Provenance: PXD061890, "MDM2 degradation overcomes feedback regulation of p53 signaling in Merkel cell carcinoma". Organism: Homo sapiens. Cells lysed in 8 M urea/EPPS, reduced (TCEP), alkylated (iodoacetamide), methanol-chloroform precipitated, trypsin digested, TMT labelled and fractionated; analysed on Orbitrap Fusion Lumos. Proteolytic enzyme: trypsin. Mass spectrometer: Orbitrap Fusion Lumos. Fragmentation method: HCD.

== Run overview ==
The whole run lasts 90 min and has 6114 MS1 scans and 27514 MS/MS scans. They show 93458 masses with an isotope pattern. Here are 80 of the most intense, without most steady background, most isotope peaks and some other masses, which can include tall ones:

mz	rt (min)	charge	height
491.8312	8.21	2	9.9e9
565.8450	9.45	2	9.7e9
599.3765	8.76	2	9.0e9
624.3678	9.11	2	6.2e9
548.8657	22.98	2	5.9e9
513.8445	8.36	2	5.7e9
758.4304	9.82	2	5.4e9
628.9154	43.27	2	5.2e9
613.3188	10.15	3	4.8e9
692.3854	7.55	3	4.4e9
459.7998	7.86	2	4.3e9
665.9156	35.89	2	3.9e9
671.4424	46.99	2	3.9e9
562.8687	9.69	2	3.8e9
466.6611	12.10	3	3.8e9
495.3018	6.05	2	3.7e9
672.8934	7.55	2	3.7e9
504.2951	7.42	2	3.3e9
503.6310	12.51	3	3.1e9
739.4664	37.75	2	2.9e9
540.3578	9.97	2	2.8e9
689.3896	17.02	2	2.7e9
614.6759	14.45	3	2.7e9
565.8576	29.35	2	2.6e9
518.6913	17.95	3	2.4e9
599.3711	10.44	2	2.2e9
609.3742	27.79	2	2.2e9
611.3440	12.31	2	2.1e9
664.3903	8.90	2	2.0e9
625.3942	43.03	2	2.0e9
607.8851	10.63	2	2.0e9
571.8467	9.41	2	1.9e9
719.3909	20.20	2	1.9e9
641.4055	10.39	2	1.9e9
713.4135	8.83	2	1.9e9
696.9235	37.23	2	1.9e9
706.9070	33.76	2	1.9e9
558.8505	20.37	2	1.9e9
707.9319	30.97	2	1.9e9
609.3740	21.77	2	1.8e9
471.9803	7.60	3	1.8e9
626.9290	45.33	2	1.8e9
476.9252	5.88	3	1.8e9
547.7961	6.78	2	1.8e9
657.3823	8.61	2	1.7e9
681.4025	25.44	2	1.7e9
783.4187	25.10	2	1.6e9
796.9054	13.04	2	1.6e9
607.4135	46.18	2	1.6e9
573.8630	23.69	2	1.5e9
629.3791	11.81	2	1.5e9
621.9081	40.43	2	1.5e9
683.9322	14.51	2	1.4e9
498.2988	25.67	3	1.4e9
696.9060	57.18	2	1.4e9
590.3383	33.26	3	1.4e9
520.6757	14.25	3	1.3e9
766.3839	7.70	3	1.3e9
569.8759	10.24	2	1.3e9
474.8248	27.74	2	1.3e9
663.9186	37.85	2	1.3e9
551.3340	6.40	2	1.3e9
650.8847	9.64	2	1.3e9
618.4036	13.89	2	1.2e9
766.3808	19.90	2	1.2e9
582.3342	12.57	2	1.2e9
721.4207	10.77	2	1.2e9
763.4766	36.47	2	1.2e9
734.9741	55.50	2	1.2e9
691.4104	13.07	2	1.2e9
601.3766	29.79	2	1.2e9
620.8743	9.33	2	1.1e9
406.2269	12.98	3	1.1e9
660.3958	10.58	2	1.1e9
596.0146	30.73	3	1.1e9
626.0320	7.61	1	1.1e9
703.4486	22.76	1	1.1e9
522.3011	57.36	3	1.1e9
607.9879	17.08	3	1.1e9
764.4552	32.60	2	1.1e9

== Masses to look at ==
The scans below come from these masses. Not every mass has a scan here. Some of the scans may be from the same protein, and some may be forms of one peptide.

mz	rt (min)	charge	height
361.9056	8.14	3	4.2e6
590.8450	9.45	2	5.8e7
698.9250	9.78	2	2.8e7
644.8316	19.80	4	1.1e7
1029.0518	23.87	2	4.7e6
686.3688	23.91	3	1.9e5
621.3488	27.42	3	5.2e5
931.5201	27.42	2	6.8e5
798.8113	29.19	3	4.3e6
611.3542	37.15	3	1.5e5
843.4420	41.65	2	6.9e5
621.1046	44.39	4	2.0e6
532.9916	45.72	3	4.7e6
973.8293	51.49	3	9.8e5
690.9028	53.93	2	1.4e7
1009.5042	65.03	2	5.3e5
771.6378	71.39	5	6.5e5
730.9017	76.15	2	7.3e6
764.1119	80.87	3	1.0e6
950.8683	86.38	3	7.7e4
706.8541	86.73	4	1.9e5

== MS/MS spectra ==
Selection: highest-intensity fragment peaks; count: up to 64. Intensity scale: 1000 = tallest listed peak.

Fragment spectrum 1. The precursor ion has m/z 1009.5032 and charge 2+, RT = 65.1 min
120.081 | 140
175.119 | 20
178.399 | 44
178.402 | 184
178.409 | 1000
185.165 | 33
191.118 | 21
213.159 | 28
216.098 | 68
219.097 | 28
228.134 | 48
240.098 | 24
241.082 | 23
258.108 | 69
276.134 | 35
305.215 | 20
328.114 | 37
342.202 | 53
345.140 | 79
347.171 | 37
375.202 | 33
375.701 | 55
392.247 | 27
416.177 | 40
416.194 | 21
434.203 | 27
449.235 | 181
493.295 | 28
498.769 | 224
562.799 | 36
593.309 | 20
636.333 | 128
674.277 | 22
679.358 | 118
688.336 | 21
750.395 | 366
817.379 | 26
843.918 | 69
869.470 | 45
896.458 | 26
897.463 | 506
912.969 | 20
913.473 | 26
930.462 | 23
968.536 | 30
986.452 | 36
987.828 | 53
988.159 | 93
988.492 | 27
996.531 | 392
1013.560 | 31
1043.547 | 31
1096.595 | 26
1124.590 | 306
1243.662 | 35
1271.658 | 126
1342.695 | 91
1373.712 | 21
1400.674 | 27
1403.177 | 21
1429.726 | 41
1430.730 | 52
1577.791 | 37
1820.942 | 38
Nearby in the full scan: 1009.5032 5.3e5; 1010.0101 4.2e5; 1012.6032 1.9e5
Ranked matches:
1. (+304.21)-STGEAFVQFASQEIAE [99%]
Annotated peaks: 219.097 (y2) | 392.247 (b1) | 493.295 (b2) | 679.358 (b4) | 750.395 (b5) | 897.463 (b6) | 996.531 (b7) | 1124.590 (b8) | 1271.658 (b9) | 1342.695 (b10) | 1429.726 (b11) | 869.470 (a6) | 968.536 (a7) | 1096.595 (a8) | 1243.662 (a9) | 240.098 (internal GEA-18) | 258.108 (internal GEA) | 345.140 (internal SQE) | 347.171 (internal QFA) | 375.202 (internal FVQ) | 416.177 (internal ASQE) | 434.203 (internal QFAS) | 120.081 (immonium F) | 305.215 (tag ion) | 1430.730 (b11 isotope)

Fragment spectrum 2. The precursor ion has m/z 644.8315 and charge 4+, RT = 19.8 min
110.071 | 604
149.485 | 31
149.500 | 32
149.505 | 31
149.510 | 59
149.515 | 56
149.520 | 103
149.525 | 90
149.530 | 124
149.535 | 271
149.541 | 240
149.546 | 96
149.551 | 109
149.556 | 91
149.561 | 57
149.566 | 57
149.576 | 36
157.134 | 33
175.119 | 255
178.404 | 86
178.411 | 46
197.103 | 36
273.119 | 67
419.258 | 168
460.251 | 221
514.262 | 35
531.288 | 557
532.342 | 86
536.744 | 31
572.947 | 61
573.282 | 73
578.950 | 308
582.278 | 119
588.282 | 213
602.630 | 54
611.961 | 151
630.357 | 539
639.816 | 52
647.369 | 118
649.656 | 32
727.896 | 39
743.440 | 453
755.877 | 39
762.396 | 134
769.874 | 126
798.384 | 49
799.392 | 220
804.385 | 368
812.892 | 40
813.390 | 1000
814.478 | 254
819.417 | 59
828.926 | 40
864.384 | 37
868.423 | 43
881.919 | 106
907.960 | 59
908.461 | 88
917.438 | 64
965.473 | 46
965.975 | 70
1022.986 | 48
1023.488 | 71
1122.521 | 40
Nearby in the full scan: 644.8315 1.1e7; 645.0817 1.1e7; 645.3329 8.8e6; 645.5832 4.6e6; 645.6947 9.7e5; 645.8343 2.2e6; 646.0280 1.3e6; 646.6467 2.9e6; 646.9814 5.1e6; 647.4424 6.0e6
Ranked matches:
1. (+304.21)-NIDDGTSDRPYSHALVAGIDR [99%]
Annotated peaks: 175.119 (y1) | 460.251 (y4) | 531.288 (y5) | 630.357 (y6) | 743.440 (y7) | 814.478 (y8) | 727.896 (y13^2) | 828.926 (y15^2) | 907.960 (y17^2) | 965.473 (y18^2) | 1022.986 (y19^2) | 419.258 (b1) | 532.342 (b2) | 647.369 (b3) | 762.396 (b4) | 819.417 (b5) | 1122.521 (b8) | 639.816 (b9^2) | 769.874 (b11^2) | 813.390 (b12^2) | 881.919 (b13^2) | 588.282 (b13^3) | 917.438 (b14^2) | 611.961 (b14^3) | 649.656 (b15^3) | 273.119 (y2-17) | 514.262 (y5-17) | 804.385 (b12-18^2) | 110.071 (immonium H) | 908.461 (y17^2 isotope) | 965.975 (y18^2 isotope) | 1023.488 (y19^2 isotope)

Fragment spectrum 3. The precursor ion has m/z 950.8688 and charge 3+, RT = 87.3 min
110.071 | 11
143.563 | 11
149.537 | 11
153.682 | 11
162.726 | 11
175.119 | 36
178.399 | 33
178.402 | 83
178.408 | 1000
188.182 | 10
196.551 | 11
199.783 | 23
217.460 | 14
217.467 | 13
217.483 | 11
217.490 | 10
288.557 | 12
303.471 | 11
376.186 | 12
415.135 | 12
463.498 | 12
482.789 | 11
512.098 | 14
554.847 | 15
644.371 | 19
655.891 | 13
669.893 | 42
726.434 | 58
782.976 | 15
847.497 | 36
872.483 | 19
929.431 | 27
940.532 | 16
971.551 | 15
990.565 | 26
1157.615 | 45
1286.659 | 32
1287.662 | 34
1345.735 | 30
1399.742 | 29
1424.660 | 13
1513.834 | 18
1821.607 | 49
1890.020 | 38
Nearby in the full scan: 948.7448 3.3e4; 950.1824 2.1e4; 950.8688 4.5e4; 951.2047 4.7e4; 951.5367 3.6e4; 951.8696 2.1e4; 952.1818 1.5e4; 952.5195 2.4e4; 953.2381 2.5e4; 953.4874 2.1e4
Ranked matches:
1. (+304.21)-IK(+304.21)EETEIIEGEVVEIQIDR [99%]
Annotated peaks: 175.119 (y1) | 644.371 (y5) | 872.483 (y7) | 971.551 (y8) | 1157.615 (y10) | 1286.659 (y11) | 1399.742 (y12) | 554.847 (b4^2) | 669.893 (b6^2) | 726.434 (b7^2) | 782.976 (b8^2) | 847.497 (b9^2) | 940.532 (b11^2) | 1287.662 (y11 isotope)

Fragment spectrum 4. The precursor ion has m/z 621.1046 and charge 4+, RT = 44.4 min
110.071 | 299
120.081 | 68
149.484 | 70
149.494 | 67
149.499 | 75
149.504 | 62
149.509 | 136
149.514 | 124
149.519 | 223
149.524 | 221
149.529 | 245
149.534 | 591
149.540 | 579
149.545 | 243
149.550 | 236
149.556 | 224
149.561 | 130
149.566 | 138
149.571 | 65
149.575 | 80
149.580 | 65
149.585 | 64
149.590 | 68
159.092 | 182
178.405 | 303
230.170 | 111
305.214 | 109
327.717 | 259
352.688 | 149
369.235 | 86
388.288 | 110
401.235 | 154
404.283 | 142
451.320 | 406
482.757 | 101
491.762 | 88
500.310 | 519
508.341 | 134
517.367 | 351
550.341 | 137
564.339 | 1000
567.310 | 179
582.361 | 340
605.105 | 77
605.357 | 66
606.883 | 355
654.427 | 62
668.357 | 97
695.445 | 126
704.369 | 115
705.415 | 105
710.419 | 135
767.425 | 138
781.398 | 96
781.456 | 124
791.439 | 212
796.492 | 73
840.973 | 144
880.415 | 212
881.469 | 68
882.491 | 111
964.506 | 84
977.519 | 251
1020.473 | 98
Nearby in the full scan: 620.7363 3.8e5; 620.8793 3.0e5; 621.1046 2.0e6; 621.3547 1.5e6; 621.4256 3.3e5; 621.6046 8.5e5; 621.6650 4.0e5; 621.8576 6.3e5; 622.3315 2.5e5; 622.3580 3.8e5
Ranked matches:
1. (+304.21)-VLHM(+15.99)VGDK(+304.21)PVFSFQPR [99%]
Annotated peaks: 781.398 (y6) | 977.519 (y8) | 705.415 (y9^2) | 791.439 (y11^2) | 840.973 (y12^2) | 404.283 (b1) | 517.367 (b2) | 654.427 (b3) | 327.717 (b3^2) | 401.235 (b4^2) | 605.105 (precursor-64^4) | 110.071 (immonium H) | 120.081 (immonium F) | 305.214 (tag ion) | 605.357 (precursor-64^4 isotope)

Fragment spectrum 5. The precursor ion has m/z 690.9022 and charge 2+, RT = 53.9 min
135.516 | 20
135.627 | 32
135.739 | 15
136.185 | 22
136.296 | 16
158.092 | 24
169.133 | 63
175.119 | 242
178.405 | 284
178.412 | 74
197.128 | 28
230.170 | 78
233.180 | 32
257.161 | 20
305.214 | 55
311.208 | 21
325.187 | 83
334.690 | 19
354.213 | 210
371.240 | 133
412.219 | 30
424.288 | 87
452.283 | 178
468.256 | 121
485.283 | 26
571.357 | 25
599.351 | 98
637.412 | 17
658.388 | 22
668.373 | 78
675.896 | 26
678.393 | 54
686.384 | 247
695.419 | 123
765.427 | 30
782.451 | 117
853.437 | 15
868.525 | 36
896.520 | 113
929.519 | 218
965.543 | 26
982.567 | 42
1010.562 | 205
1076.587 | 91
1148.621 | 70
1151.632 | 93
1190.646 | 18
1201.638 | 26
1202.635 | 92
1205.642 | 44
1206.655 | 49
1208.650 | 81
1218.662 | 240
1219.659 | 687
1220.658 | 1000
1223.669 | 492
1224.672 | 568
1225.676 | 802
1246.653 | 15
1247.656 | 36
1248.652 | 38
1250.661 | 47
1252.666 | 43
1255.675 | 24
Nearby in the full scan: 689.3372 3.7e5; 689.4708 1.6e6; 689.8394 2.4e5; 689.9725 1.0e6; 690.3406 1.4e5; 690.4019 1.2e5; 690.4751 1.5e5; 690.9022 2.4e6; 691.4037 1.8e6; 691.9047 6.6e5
Ranked matches:
1. (+304.21)-FFSPLNPVR [99%]
Annotated peaks: 175.119 (y1) | 371.240 (y3) | 485.283 (y4) | 695.419 (y6) | 782.451 (y7) | 929.519 (y8) | 452.283 (b1) | 599.351 (b2) | 686.384 (b3) | 896.520 (b5) | 1010.562 (b6) | 158.092 (y1-17) | 257.161 (y2-17) | 354.213 (y3-17) | 468.256 (y4-17) | 678.393 (y6-17) | 668.373 (b3-18) | 765.427 (b4-18) | 424.288 (a1) | 571.357 (a2) | 658.388 (a3) | 868.525 (a5) | 982.567 (a6) | 325.187 (internal PLN) | 412.219 (internal SPLN) | 305.214 (tag ion)

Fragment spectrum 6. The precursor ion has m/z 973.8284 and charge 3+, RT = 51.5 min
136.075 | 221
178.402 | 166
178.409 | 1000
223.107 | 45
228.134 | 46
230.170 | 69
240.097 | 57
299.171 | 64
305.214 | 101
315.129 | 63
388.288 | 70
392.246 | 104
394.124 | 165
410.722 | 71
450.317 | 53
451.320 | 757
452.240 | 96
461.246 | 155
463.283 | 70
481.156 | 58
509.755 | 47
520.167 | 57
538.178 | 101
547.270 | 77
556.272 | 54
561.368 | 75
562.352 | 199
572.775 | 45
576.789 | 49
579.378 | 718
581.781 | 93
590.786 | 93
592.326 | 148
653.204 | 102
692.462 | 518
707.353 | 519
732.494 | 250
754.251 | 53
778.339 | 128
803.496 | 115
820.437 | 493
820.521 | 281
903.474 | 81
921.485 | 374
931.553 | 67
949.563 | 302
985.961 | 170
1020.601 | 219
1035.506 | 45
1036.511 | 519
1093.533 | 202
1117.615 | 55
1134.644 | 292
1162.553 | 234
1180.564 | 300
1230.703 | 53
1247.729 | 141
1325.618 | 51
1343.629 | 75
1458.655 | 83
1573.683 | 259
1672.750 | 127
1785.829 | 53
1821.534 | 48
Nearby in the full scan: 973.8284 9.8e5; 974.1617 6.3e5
Ranked matches:
1. (+304.21)-SAEDLTDGSYDDVLNAEQLQK(+304.21) [99%]
Annotated peaks: 451.320 (y1) | 579.378 (y2) | 692.462 (y3) | 820.521 (y4) | 949.563 (y5) | 1020.601 (y6) | 1134.644 (y7) | 1247.729 (y8) | 392.246 (b1) | 463.283 (b2) | 592.326 (b3) | 707.353 (b4) | 820.437 (b5) | 921.485 (b6) | 1036.511 (b7) | 1093.533 (b8) | 1180.564 (b9) | 1343.629 (b10) | 1458.655 (b11) | 1573.683 (b12) | 1672.750 (b13) | 1785.829 (b14) | 561.368 (y2-18) | 562.352 (y2-17) | 803.496 (y4-17) | 931.553 (y5-18) | 1117.615 (y7-17) | 1230.703 (y8-17) | 903.474 (b6-18) | 1162.553 (b9-18) | 1325.618 (b10-18) | 228.134 (internal LN) | 299.171 (internal LNA) | 315.129 (internal NAE) | 394.124 (internal YDD) | 481.156 (internal SYDD) | 136.075 (immonium Y) | 305.214 (tag ion)

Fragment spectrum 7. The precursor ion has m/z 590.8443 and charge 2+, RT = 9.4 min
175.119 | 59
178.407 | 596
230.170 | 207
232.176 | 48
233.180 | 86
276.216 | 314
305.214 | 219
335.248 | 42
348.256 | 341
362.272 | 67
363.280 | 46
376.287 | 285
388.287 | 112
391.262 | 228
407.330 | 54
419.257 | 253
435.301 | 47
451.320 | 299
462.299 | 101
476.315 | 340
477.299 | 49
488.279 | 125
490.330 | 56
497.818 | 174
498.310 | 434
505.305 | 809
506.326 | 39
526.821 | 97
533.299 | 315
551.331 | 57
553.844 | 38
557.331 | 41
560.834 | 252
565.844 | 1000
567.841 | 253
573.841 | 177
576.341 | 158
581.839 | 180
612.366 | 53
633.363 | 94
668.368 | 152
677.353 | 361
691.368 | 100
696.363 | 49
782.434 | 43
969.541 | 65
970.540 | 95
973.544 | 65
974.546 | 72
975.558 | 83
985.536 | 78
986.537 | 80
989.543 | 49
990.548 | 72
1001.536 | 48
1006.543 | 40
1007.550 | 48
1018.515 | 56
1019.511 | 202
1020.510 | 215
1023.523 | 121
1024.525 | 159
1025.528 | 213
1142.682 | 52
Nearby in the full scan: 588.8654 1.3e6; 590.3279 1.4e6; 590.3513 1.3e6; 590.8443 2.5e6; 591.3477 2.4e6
Ranked matches: unassigned

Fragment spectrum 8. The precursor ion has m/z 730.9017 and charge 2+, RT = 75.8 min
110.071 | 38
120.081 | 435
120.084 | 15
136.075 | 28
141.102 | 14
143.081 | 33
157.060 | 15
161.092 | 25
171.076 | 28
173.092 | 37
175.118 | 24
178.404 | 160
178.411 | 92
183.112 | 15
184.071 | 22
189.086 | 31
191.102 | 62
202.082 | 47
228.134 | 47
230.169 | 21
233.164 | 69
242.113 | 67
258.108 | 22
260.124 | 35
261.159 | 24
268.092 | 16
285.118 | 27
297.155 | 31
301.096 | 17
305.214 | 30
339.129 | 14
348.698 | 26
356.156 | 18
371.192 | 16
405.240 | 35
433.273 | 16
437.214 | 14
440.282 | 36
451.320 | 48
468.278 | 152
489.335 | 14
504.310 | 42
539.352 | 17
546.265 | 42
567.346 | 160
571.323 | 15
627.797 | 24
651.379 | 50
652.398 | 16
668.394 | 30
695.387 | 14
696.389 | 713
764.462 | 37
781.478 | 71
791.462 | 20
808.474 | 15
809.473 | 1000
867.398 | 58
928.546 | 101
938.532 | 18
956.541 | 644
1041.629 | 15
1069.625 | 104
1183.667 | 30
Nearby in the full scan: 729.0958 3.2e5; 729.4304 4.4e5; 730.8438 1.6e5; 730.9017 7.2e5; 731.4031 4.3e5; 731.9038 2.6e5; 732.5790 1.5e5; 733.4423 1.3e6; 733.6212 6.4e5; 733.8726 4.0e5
Ranked matches:
1. (+304.21)-YVELFLNSTA [99%]
Annotated peaks: 191.102 (y2) | 468.278 (b1) | 567.346 (b2) | 696.389 (b3) | 809.473 (b4) | 956.541 (b5) | 1069.625 (b6) | 1183.667 (b7) | 173.092 (y2-18) | 260.124 (y3-18) | 791.462 (b4-18) | 938.532 (b5-18) | 440.282 (a1) | 539.352 (a2) | 668.394 (a3) | 781.478 (a4) | 928.546 (a5) | 1041.629 (a6) | 161.092 (internal ST-28) | 171.076 (internal ST-18) | 184.071 (internal NS-18) | 189.086 (internal ST) | 202.082 (internal NS) | 228.134 (internal LN) | 233.164 (internal LF-28) | 261.159 (internal LF) | 120.081 (immonium F) | 136.075 (immonium Y) | 305.214 (tag ion)

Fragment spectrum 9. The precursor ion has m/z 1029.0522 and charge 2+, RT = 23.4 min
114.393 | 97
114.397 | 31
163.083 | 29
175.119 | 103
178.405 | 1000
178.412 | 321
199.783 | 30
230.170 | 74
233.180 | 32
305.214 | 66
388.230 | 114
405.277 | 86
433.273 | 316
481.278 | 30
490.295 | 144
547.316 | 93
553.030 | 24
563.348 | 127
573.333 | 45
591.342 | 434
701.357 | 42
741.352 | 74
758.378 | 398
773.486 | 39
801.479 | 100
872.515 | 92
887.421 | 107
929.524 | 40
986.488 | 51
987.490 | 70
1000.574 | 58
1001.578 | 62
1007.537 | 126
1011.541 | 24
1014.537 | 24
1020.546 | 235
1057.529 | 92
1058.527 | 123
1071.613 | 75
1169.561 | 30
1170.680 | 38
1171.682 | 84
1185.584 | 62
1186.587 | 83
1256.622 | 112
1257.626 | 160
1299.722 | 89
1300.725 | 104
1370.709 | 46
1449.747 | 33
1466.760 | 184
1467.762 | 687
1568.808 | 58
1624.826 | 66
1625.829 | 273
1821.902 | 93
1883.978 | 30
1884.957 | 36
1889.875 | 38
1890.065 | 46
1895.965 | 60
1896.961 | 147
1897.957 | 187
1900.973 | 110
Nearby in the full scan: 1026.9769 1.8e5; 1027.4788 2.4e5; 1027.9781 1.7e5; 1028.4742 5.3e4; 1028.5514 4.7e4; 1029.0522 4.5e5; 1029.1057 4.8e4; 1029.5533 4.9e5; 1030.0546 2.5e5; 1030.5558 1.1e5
Ranked matches:
1. (+304.21)-QGTPLAQAVEGPSENVR [99%]
Annotated peaks: 175.119 (y1) | 388.230 (y3) | 701.357 (y6) | 758.378 (y7) | 887.421 (y8) | 986.488 (y9) | 1057.529 (y10) | 1185.584 (y11) | 1256.622 (y12) | 1466.760 (y14) | 1624.826 (y16) | 433.273 (b1) | 490.295 (b2) | 591.342 (b3) | 801.479 (b5) | 872.515 (b6) | 1000.574 (b7) | 1071.613 (b8) | 1170.680 (b9) | 1299.722 (b10) | 741.352 (y7-17) | 573.333 (b3-18) | 405.277 (a1) | 563.348 (a3) | 773.486 (a5) | 1020.546 (precursor-17^2) | 481.278 (internal PLAQA) | 305.214 (tag ion) | 1001.578 (b7 isotope) | 1186.587 (y11 isotope) | 1257.626 (y12 isotope) | 1300.725 (b10 isotope)

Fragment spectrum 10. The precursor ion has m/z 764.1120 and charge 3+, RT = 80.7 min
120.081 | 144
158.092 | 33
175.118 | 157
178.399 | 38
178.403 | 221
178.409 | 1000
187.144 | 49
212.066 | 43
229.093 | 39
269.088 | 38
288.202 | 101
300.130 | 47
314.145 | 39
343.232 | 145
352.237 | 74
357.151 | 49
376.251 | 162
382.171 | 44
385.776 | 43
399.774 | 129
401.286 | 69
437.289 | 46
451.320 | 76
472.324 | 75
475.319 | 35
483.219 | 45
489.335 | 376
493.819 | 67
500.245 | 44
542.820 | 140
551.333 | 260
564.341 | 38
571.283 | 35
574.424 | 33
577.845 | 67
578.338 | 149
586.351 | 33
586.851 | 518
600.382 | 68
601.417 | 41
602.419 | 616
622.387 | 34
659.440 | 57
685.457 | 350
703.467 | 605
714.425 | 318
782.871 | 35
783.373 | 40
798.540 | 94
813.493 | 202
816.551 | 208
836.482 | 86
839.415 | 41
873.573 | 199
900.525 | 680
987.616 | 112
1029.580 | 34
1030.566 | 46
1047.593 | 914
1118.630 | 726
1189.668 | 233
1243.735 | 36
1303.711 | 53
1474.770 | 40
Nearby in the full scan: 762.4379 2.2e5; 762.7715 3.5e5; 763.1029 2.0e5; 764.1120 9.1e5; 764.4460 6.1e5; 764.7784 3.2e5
Ranked matches:
1. (+304.21)-ALITLGNNAAFSVNQAIIR [99%]
Annotated peaks: 175.118 (y1) | 288.202 (y2) | 401.286 (y3) | 472.324 (y4) | 600.382 (y5) | 714.425 (y6) | 813.493 (y7) | 900.525 (y8) | 1047.593 (y9) | 1118.630 (y10) | 1189.668 (y11) | 1303.711 (y12) | 1474.770 (y14) | 376.251 (b1) | 489.335 (b2) | 602.419 (b3) | 703.467 (b4) | 816.551 (b5) | 873.573 (b6) | 987.616 (b7) | 1243.735 (b10) | 158.092 (y1-17) | 1029.580 (y9-18) | 1030.566 (y9-17) | 685.457 (b4-18) | 798.540 (b5-18) | 574.424 (a3) | 229.093 (internal NN) | 300.130 (internal NNA) | 314.145 (internal NQA) | 357.151 (internal GNNA) | 120.081 (immonium F)

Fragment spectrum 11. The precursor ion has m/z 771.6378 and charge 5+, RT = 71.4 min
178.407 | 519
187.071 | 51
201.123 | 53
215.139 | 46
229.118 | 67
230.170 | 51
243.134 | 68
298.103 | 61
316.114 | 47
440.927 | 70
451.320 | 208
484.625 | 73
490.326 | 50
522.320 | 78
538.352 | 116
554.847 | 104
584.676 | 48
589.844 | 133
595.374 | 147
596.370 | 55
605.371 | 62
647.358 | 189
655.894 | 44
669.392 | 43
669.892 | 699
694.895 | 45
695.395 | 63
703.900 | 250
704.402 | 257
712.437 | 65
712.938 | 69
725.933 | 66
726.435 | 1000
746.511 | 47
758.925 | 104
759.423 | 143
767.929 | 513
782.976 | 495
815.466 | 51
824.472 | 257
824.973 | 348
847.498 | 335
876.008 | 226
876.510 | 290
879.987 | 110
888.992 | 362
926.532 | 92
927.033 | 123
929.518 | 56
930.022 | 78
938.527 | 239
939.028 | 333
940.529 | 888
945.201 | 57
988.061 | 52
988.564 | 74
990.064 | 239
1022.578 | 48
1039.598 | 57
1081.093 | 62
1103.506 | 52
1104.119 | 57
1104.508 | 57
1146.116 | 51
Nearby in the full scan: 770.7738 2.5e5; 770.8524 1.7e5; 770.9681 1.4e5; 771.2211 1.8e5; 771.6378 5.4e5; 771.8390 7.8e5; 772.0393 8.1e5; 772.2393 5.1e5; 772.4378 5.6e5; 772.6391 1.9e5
Compared with scan 3, the neutral mass is about 1003.57 Da heavier. The peaks in common include that scan's b4^2, b6^2, b7^2, b8^2, b9^2 and b11^2.
Ranked matches:
1. (+304.21)-IK(+304.21)EETEIIEGEVVEIQIDRPATGTGSK(+304.21) [99%]
Annotated peaks: 451.320 (y1) | 538.352 (y2) | 595.374 (y3) | 1022.578 (y8) | 589.844 (y9^2) | 647.358 (y10^2) | 703.900 (y11^2) | 767.929 (y12^2) | 824.472 (y13^2) | 888.992 (y14^2) | 938.527 (y15^2) | 988.061 (y16^2) | 1081.093 (y18^2) | 490.326 (b3^2) | 554.847 (b4^2) | 605.371 (b5^2) | 669.892 (b6^2) | 726.435 (b7^2) | 782.976 (b8^2) | 847.498 (b9^2) | 876.008 (b10^2) | 940.529 (b11^2) | 990.064 (b12^2) | 1039.598 (b13^2) | 1104.119 (b14^2) | 694.895 (y11-18^2) | 758.925 (y12-18^2) | 759.423 (y12-17^2) | 815.466 (y13-18^2) | 879.987 (y14-18^2) | 929.518 (y15-18^2) | 930.022 (y15-17^2) | 596.370 (b5-18^2) | 187.071 (internal EG) | 201.123 (internal EV-28) | 215.139 (internal EI-28) | 229.118 (internal EV) | 243.134 (internal EI) | 298.103 (internal EGE-18) | 316.114 (internal EGE) | 695.395 (y11-18^2 isotope) | 704.402 (y11^2 isotope) | 824.973 (y13^2 isotope) | 876.510 (b10^2 isotope) | 939.028 (y15^2 isotope) | 988.564 (y16^2 isotope)

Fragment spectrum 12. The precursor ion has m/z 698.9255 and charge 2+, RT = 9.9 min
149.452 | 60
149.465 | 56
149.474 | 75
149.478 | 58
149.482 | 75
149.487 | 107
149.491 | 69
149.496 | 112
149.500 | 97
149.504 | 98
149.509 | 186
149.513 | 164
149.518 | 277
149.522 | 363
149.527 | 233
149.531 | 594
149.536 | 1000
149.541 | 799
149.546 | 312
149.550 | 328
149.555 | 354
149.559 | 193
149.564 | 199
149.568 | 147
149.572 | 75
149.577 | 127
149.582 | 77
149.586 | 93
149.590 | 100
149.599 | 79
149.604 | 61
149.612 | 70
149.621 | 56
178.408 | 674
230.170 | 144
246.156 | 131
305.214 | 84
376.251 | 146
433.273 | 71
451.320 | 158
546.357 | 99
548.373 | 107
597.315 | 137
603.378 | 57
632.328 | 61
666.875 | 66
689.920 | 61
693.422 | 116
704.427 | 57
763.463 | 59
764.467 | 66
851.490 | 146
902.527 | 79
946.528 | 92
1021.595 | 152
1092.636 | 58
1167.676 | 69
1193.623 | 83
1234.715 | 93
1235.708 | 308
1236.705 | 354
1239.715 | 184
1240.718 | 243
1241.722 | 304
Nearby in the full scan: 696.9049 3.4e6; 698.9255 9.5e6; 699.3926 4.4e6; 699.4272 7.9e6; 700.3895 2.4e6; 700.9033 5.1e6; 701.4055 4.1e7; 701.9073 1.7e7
Ranked matches:
1. (+304.21)-AGLGTGGQK(+304.21) [90%]
Annotated peaks: 451.320 (y1) | 693.422 (y4) | 851.490 (y6) | 1021.595 (y8) | 376.251 (b1) | 433.273 (b2) | 546.357 (b3) | 603.378 (b4) | 704.427 (b5) | 946.528 (b8) | 689.920 (precursor-18^2) | 305.214 (tag ion)

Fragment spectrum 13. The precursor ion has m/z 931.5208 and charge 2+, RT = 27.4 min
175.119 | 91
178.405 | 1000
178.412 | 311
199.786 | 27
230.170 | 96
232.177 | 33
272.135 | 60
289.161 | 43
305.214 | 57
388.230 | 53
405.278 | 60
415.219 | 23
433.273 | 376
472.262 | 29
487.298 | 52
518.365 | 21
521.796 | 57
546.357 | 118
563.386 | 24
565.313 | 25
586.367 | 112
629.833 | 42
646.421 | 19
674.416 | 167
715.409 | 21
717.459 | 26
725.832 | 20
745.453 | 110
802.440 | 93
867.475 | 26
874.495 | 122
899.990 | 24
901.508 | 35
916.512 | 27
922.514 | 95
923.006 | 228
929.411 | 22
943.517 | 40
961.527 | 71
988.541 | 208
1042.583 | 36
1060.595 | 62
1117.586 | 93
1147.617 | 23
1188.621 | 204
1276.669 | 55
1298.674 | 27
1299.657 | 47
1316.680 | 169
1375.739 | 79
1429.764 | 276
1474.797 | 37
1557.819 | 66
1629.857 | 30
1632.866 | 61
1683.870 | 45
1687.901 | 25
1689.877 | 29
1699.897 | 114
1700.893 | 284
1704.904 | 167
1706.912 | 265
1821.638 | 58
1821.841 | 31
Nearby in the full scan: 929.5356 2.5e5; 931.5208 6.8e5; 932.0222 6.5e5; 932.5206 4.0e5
Ranked matches:
1. (+304.21)-QLQAESVSEVVVNR [99%]
Annotated peaks: 175.119 (y1) | 289.161 (y2) | 388.230 (y3) | 487.298 (y4) | 586.367 (y5) | 715.409 (y6) | 802.440 (y7) | 901.508 (y8) | 988.541 (y9) | 1117.586 (y10) | 1188.621 (y11) | 1316.680 (y12) | 1429.764 (y13) | 433.273 (b1) | 546.357 (b2) | 674.416 (b3) | 745.453 (b4) | 874.495 (b5) | 961.527 (b6) | 1060.595 (b7) | 1147.617 (b8) | 1276.669 (b9) | 1375.739 (b10) | 1474.797 (b11) | 272.135 (y2-17) | 1298.674 (y12-18) | 1299.657 (y12-17) | 943.517 (b6-18) | 1042.583 (b7-18) | 405.278 (a1) | 518.365 (a2) | 646.421 (a3) | 717.459 (a4) | 922.514 (precursor-18^2) | 923.006 (precursor-17^2) | 415.219 (internal VSEV) | 305.214 (tag ion)

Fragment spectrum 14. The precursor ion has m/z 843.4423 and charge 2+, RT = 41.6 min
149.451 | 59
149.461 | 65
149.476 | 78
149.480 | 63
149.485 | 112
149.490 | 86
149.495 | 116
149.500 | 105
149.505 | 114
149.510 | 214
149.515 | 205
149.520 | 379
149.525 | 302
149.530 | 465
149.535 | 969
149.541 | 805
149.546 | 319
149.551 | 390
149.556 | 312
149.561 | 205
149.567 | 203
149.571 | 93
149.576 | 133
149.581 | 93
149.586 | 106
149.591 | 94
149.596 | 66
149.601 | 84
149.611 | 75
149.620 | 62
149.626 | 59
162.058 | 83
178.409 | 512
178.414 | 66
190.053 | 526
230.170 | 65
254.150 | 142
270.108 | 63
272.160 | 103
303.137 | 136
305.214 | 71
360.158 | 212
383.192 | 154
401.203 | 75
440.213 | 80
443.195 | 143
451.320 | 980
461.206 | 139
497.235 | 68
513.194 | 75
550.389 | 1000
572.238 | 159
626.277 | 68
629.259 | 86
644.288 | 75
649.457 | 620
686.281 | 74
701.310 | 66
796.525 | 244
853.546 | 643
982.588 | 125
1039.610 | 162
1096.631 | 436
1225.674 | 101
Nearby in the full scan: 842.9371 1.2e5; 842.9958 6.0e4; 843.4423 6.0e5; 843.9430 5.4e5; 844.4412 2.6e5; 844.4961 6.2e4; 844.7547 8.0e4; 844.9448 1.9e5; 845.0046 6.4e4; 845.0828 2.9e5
Ranked matches:
1. (+42.01)-M(+15.99)LGTEGGEGFVVK(+304.21) [99%]
Annotated peaks: 451.320 (y1) | 550.389 (y2) | 649.457 (y3) | 796.525 (y4) | 853.546 (y5) | 982.588 (y6) | 1039.610 (y7) | 1096.631 (y8) | 1225.674 (y9) | 190.053 (b1) | 303.137 (b2) | 360.158 (b3) | 461.206 (b4) | 443.195 (b4-18) | 572.238 (b5-18) | 629.259 (b6-18) | 686.281 (b7-18) | 162.058 (a1) | 254.150 (internal LGT-18) | 272.160 (internal LGT) | 401.203 (internal LGTE) | 305.214 (tag ion)

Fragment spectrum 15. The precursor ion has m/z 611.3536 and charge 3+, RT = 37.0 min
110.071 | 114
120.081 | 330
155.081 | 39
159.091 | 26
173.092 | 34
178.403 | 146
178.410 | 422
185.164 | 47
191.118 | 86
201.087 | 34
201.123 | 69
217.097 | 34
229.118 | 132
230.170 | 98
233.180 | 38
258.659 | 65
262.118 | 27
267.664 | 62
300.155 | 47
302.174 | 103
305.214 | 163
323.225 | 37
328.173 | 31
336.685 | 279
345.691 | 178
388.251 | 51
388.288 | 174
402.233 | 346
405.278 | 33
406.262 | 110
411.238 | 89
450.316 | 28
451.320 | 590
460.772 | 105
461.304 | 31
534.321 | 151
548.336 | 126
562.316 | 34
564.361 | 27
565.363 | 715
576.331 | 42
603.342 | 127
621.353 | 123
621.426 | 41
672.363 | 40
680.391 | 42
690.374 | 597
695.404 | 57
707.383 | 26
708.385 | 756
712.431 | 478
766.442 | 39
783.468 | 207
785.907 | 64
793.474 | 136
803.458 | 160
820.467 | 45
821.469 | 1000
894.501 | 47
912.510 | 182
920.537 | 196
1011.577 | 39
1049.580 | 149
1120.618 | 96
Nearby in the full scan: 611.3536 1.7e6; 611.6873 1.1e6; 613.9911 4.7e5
Ranked matches:
1. (+304.21)-TQSSLVEAFNK(+304.21) [99%]
Annotated peaks: 451.320 (y1) | 565.363 (y2) | 712.431 (y3) | 783.468 (y4) | 912.510 (y5) | 1011.577 (y6) | 406.262 (b1) | 534.321 (b2) | 621.353 (b3) | 708.385 (b4) | 821.469 (b5) | 920.537 (b6) | 1049.580 (b7) | 1120.618 (b8) | 548.336 (y2-17) | 695.404 (y3-17) | 766.442 (y4-17) | 894.501 (y5-18) | 603.342 (b3-18) | 690.374 (b4-18) | 803.458 (b5-18) | 680.391 (a4) | 793.474 (a5) | 173.092 (internal EA-28) | 201.087 (internal EA) | 201.123 (internal SL) | 229.118 (internal VE) | 262.118 (internal FN) | 300.155 (internal VEA) | 120.081 (immonium F) | 305.214 (tag ion)

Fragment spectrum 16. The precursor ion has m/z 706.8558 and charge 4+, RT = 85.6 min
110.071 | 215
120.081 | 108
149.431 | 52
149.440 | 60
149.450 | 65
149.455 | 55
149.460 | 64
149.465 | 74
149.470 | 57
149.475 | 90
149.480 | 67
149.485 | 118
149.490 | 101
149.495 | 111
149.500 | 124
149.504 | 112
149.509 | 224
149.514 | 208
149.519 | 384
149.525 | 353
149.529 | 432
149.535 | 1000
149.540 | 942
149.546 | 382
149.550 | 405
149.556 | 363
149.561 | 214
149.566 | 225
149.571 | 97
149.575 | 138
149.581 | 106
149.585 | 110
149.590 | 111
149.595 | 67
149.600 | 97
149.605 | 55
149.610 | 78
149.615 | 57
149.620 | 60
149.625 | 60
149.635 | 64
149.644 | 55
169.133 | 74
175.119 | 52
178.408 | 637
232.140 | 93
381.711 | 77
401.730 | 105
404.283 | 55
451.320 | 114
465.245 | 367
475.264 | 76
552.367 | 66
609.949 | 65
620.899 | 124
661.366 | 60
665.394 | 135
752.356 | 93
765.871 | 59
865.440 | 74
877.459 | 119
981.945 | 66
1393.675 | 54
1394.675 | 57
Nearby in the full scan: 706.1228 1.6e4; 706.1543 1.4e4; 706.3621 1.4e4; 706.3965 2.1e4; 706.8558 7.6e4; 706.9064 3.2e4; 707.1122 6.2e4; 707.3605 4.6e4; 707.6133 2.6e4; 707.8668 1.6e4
Ranked matches: no peptide assigned

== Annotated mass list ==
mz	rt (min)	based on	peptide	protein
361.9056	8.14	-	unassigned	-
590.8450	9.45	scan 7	unassigned	-
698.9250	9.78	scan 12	(+304.21)-AGLGTGGQK(+304.21)	ZNF687
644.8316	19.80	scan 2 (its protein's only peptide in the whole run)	(+304.21)-NIDDGTSDRPYSHALVAGIDR	RPL27 (rests on one peptide)
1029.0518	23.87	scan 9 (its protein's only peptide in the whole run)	(+304.21)-QGTPLAQAVEGPSENVR	UQCRC1 (rests on one peptide)
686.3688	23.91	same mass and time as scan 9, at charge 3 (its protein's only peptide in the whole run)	(+304.21)-QGTPLAQAVEGPSENVR	UQCRC1 (rests on one peptide)
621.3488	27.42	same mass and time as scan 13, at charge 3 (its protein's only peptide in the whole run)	(+304.21)-QLQAESVSEVVVNR	POLRMT (rests on one peptide)
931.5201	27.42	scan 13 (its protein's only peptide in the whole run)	(+304.21)-QLQAESVSEVVVNR	POLRMT (rests on one peptide)
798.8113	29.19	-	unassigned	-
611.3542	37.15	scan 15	(+304.21)-TQSSLVEAFNK(+304.21)	ZNF687
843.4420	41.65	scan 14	(+42.01)-M(+15.99)LGTEGGEGFVVK(+304.21)	HNRNPH1
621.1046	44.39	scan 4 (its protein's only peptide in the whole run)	(+304.21)-VLHM(+15.99)VGDK(+304.21)PVFSFQPR	SARS2 (rests on one peptide)
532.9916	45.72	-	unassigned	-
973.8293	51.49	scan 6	(+304.21)-SAEDLTDGSYDDVLNAEQLQK(+304.21)	ARMC10 (or a close relative)
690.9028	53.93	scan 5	(+304.21)-FFSPLNPVR	HNRNPH1 (or a close relative)
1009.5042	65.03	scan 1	(+304.21)-STGEAFVQFASQEIAE	HNRNPH1 (or a close relative)
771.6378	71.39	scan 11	(+304.21)-IK(+304.21)EETEIIEGEVVEIQIDRPATGTGSK(+304.21)	RUVBL2
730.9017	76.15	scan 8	(+304.21)-YVELFLNSTA	HNRNPH1 (or a close relative)
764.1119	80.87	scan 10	(+304.21)-ALITLGNNAAFSVNQAIIR	ARMC10 (or a close relative)
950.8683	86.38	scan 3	(+304.21)-IK(+304.21)EETEIIEGEVVEIQIDR	RUVBL2
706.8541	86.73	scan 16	unassigned	-

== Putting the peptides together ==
- Scans 1, 5, 8 and 14: 4 peptides of Heterogeneous nuclear ribonucleoprotein H (HNRNPH1, P31943). These scans cover residues 2-14, 151-166, 308-316 and 356-365 of its 449 residues. 3 of the peptides could also come from a close relative.
- Scans 3 and 11: 2 peptides of RuvB-like 2 (RUVBL2, Q9Y230). These scans cover residues 131-157 of its 463 residues.
- Scans 6 and 10: 2 peptides of Isoform 2 of Armadillo repeat-containing protein 10 (ARMC10, Q8N2F6-2). These scans cover residues 45-65 and 82-100 of its 308 residues. Each could also come from a close relative.
- Scans 12 and 15: 2 peptides of Zinc finger protein 687 (ZNF687, Q8N1G0). These scans cover residues 456-464 and 493-503 of its 1237 residues.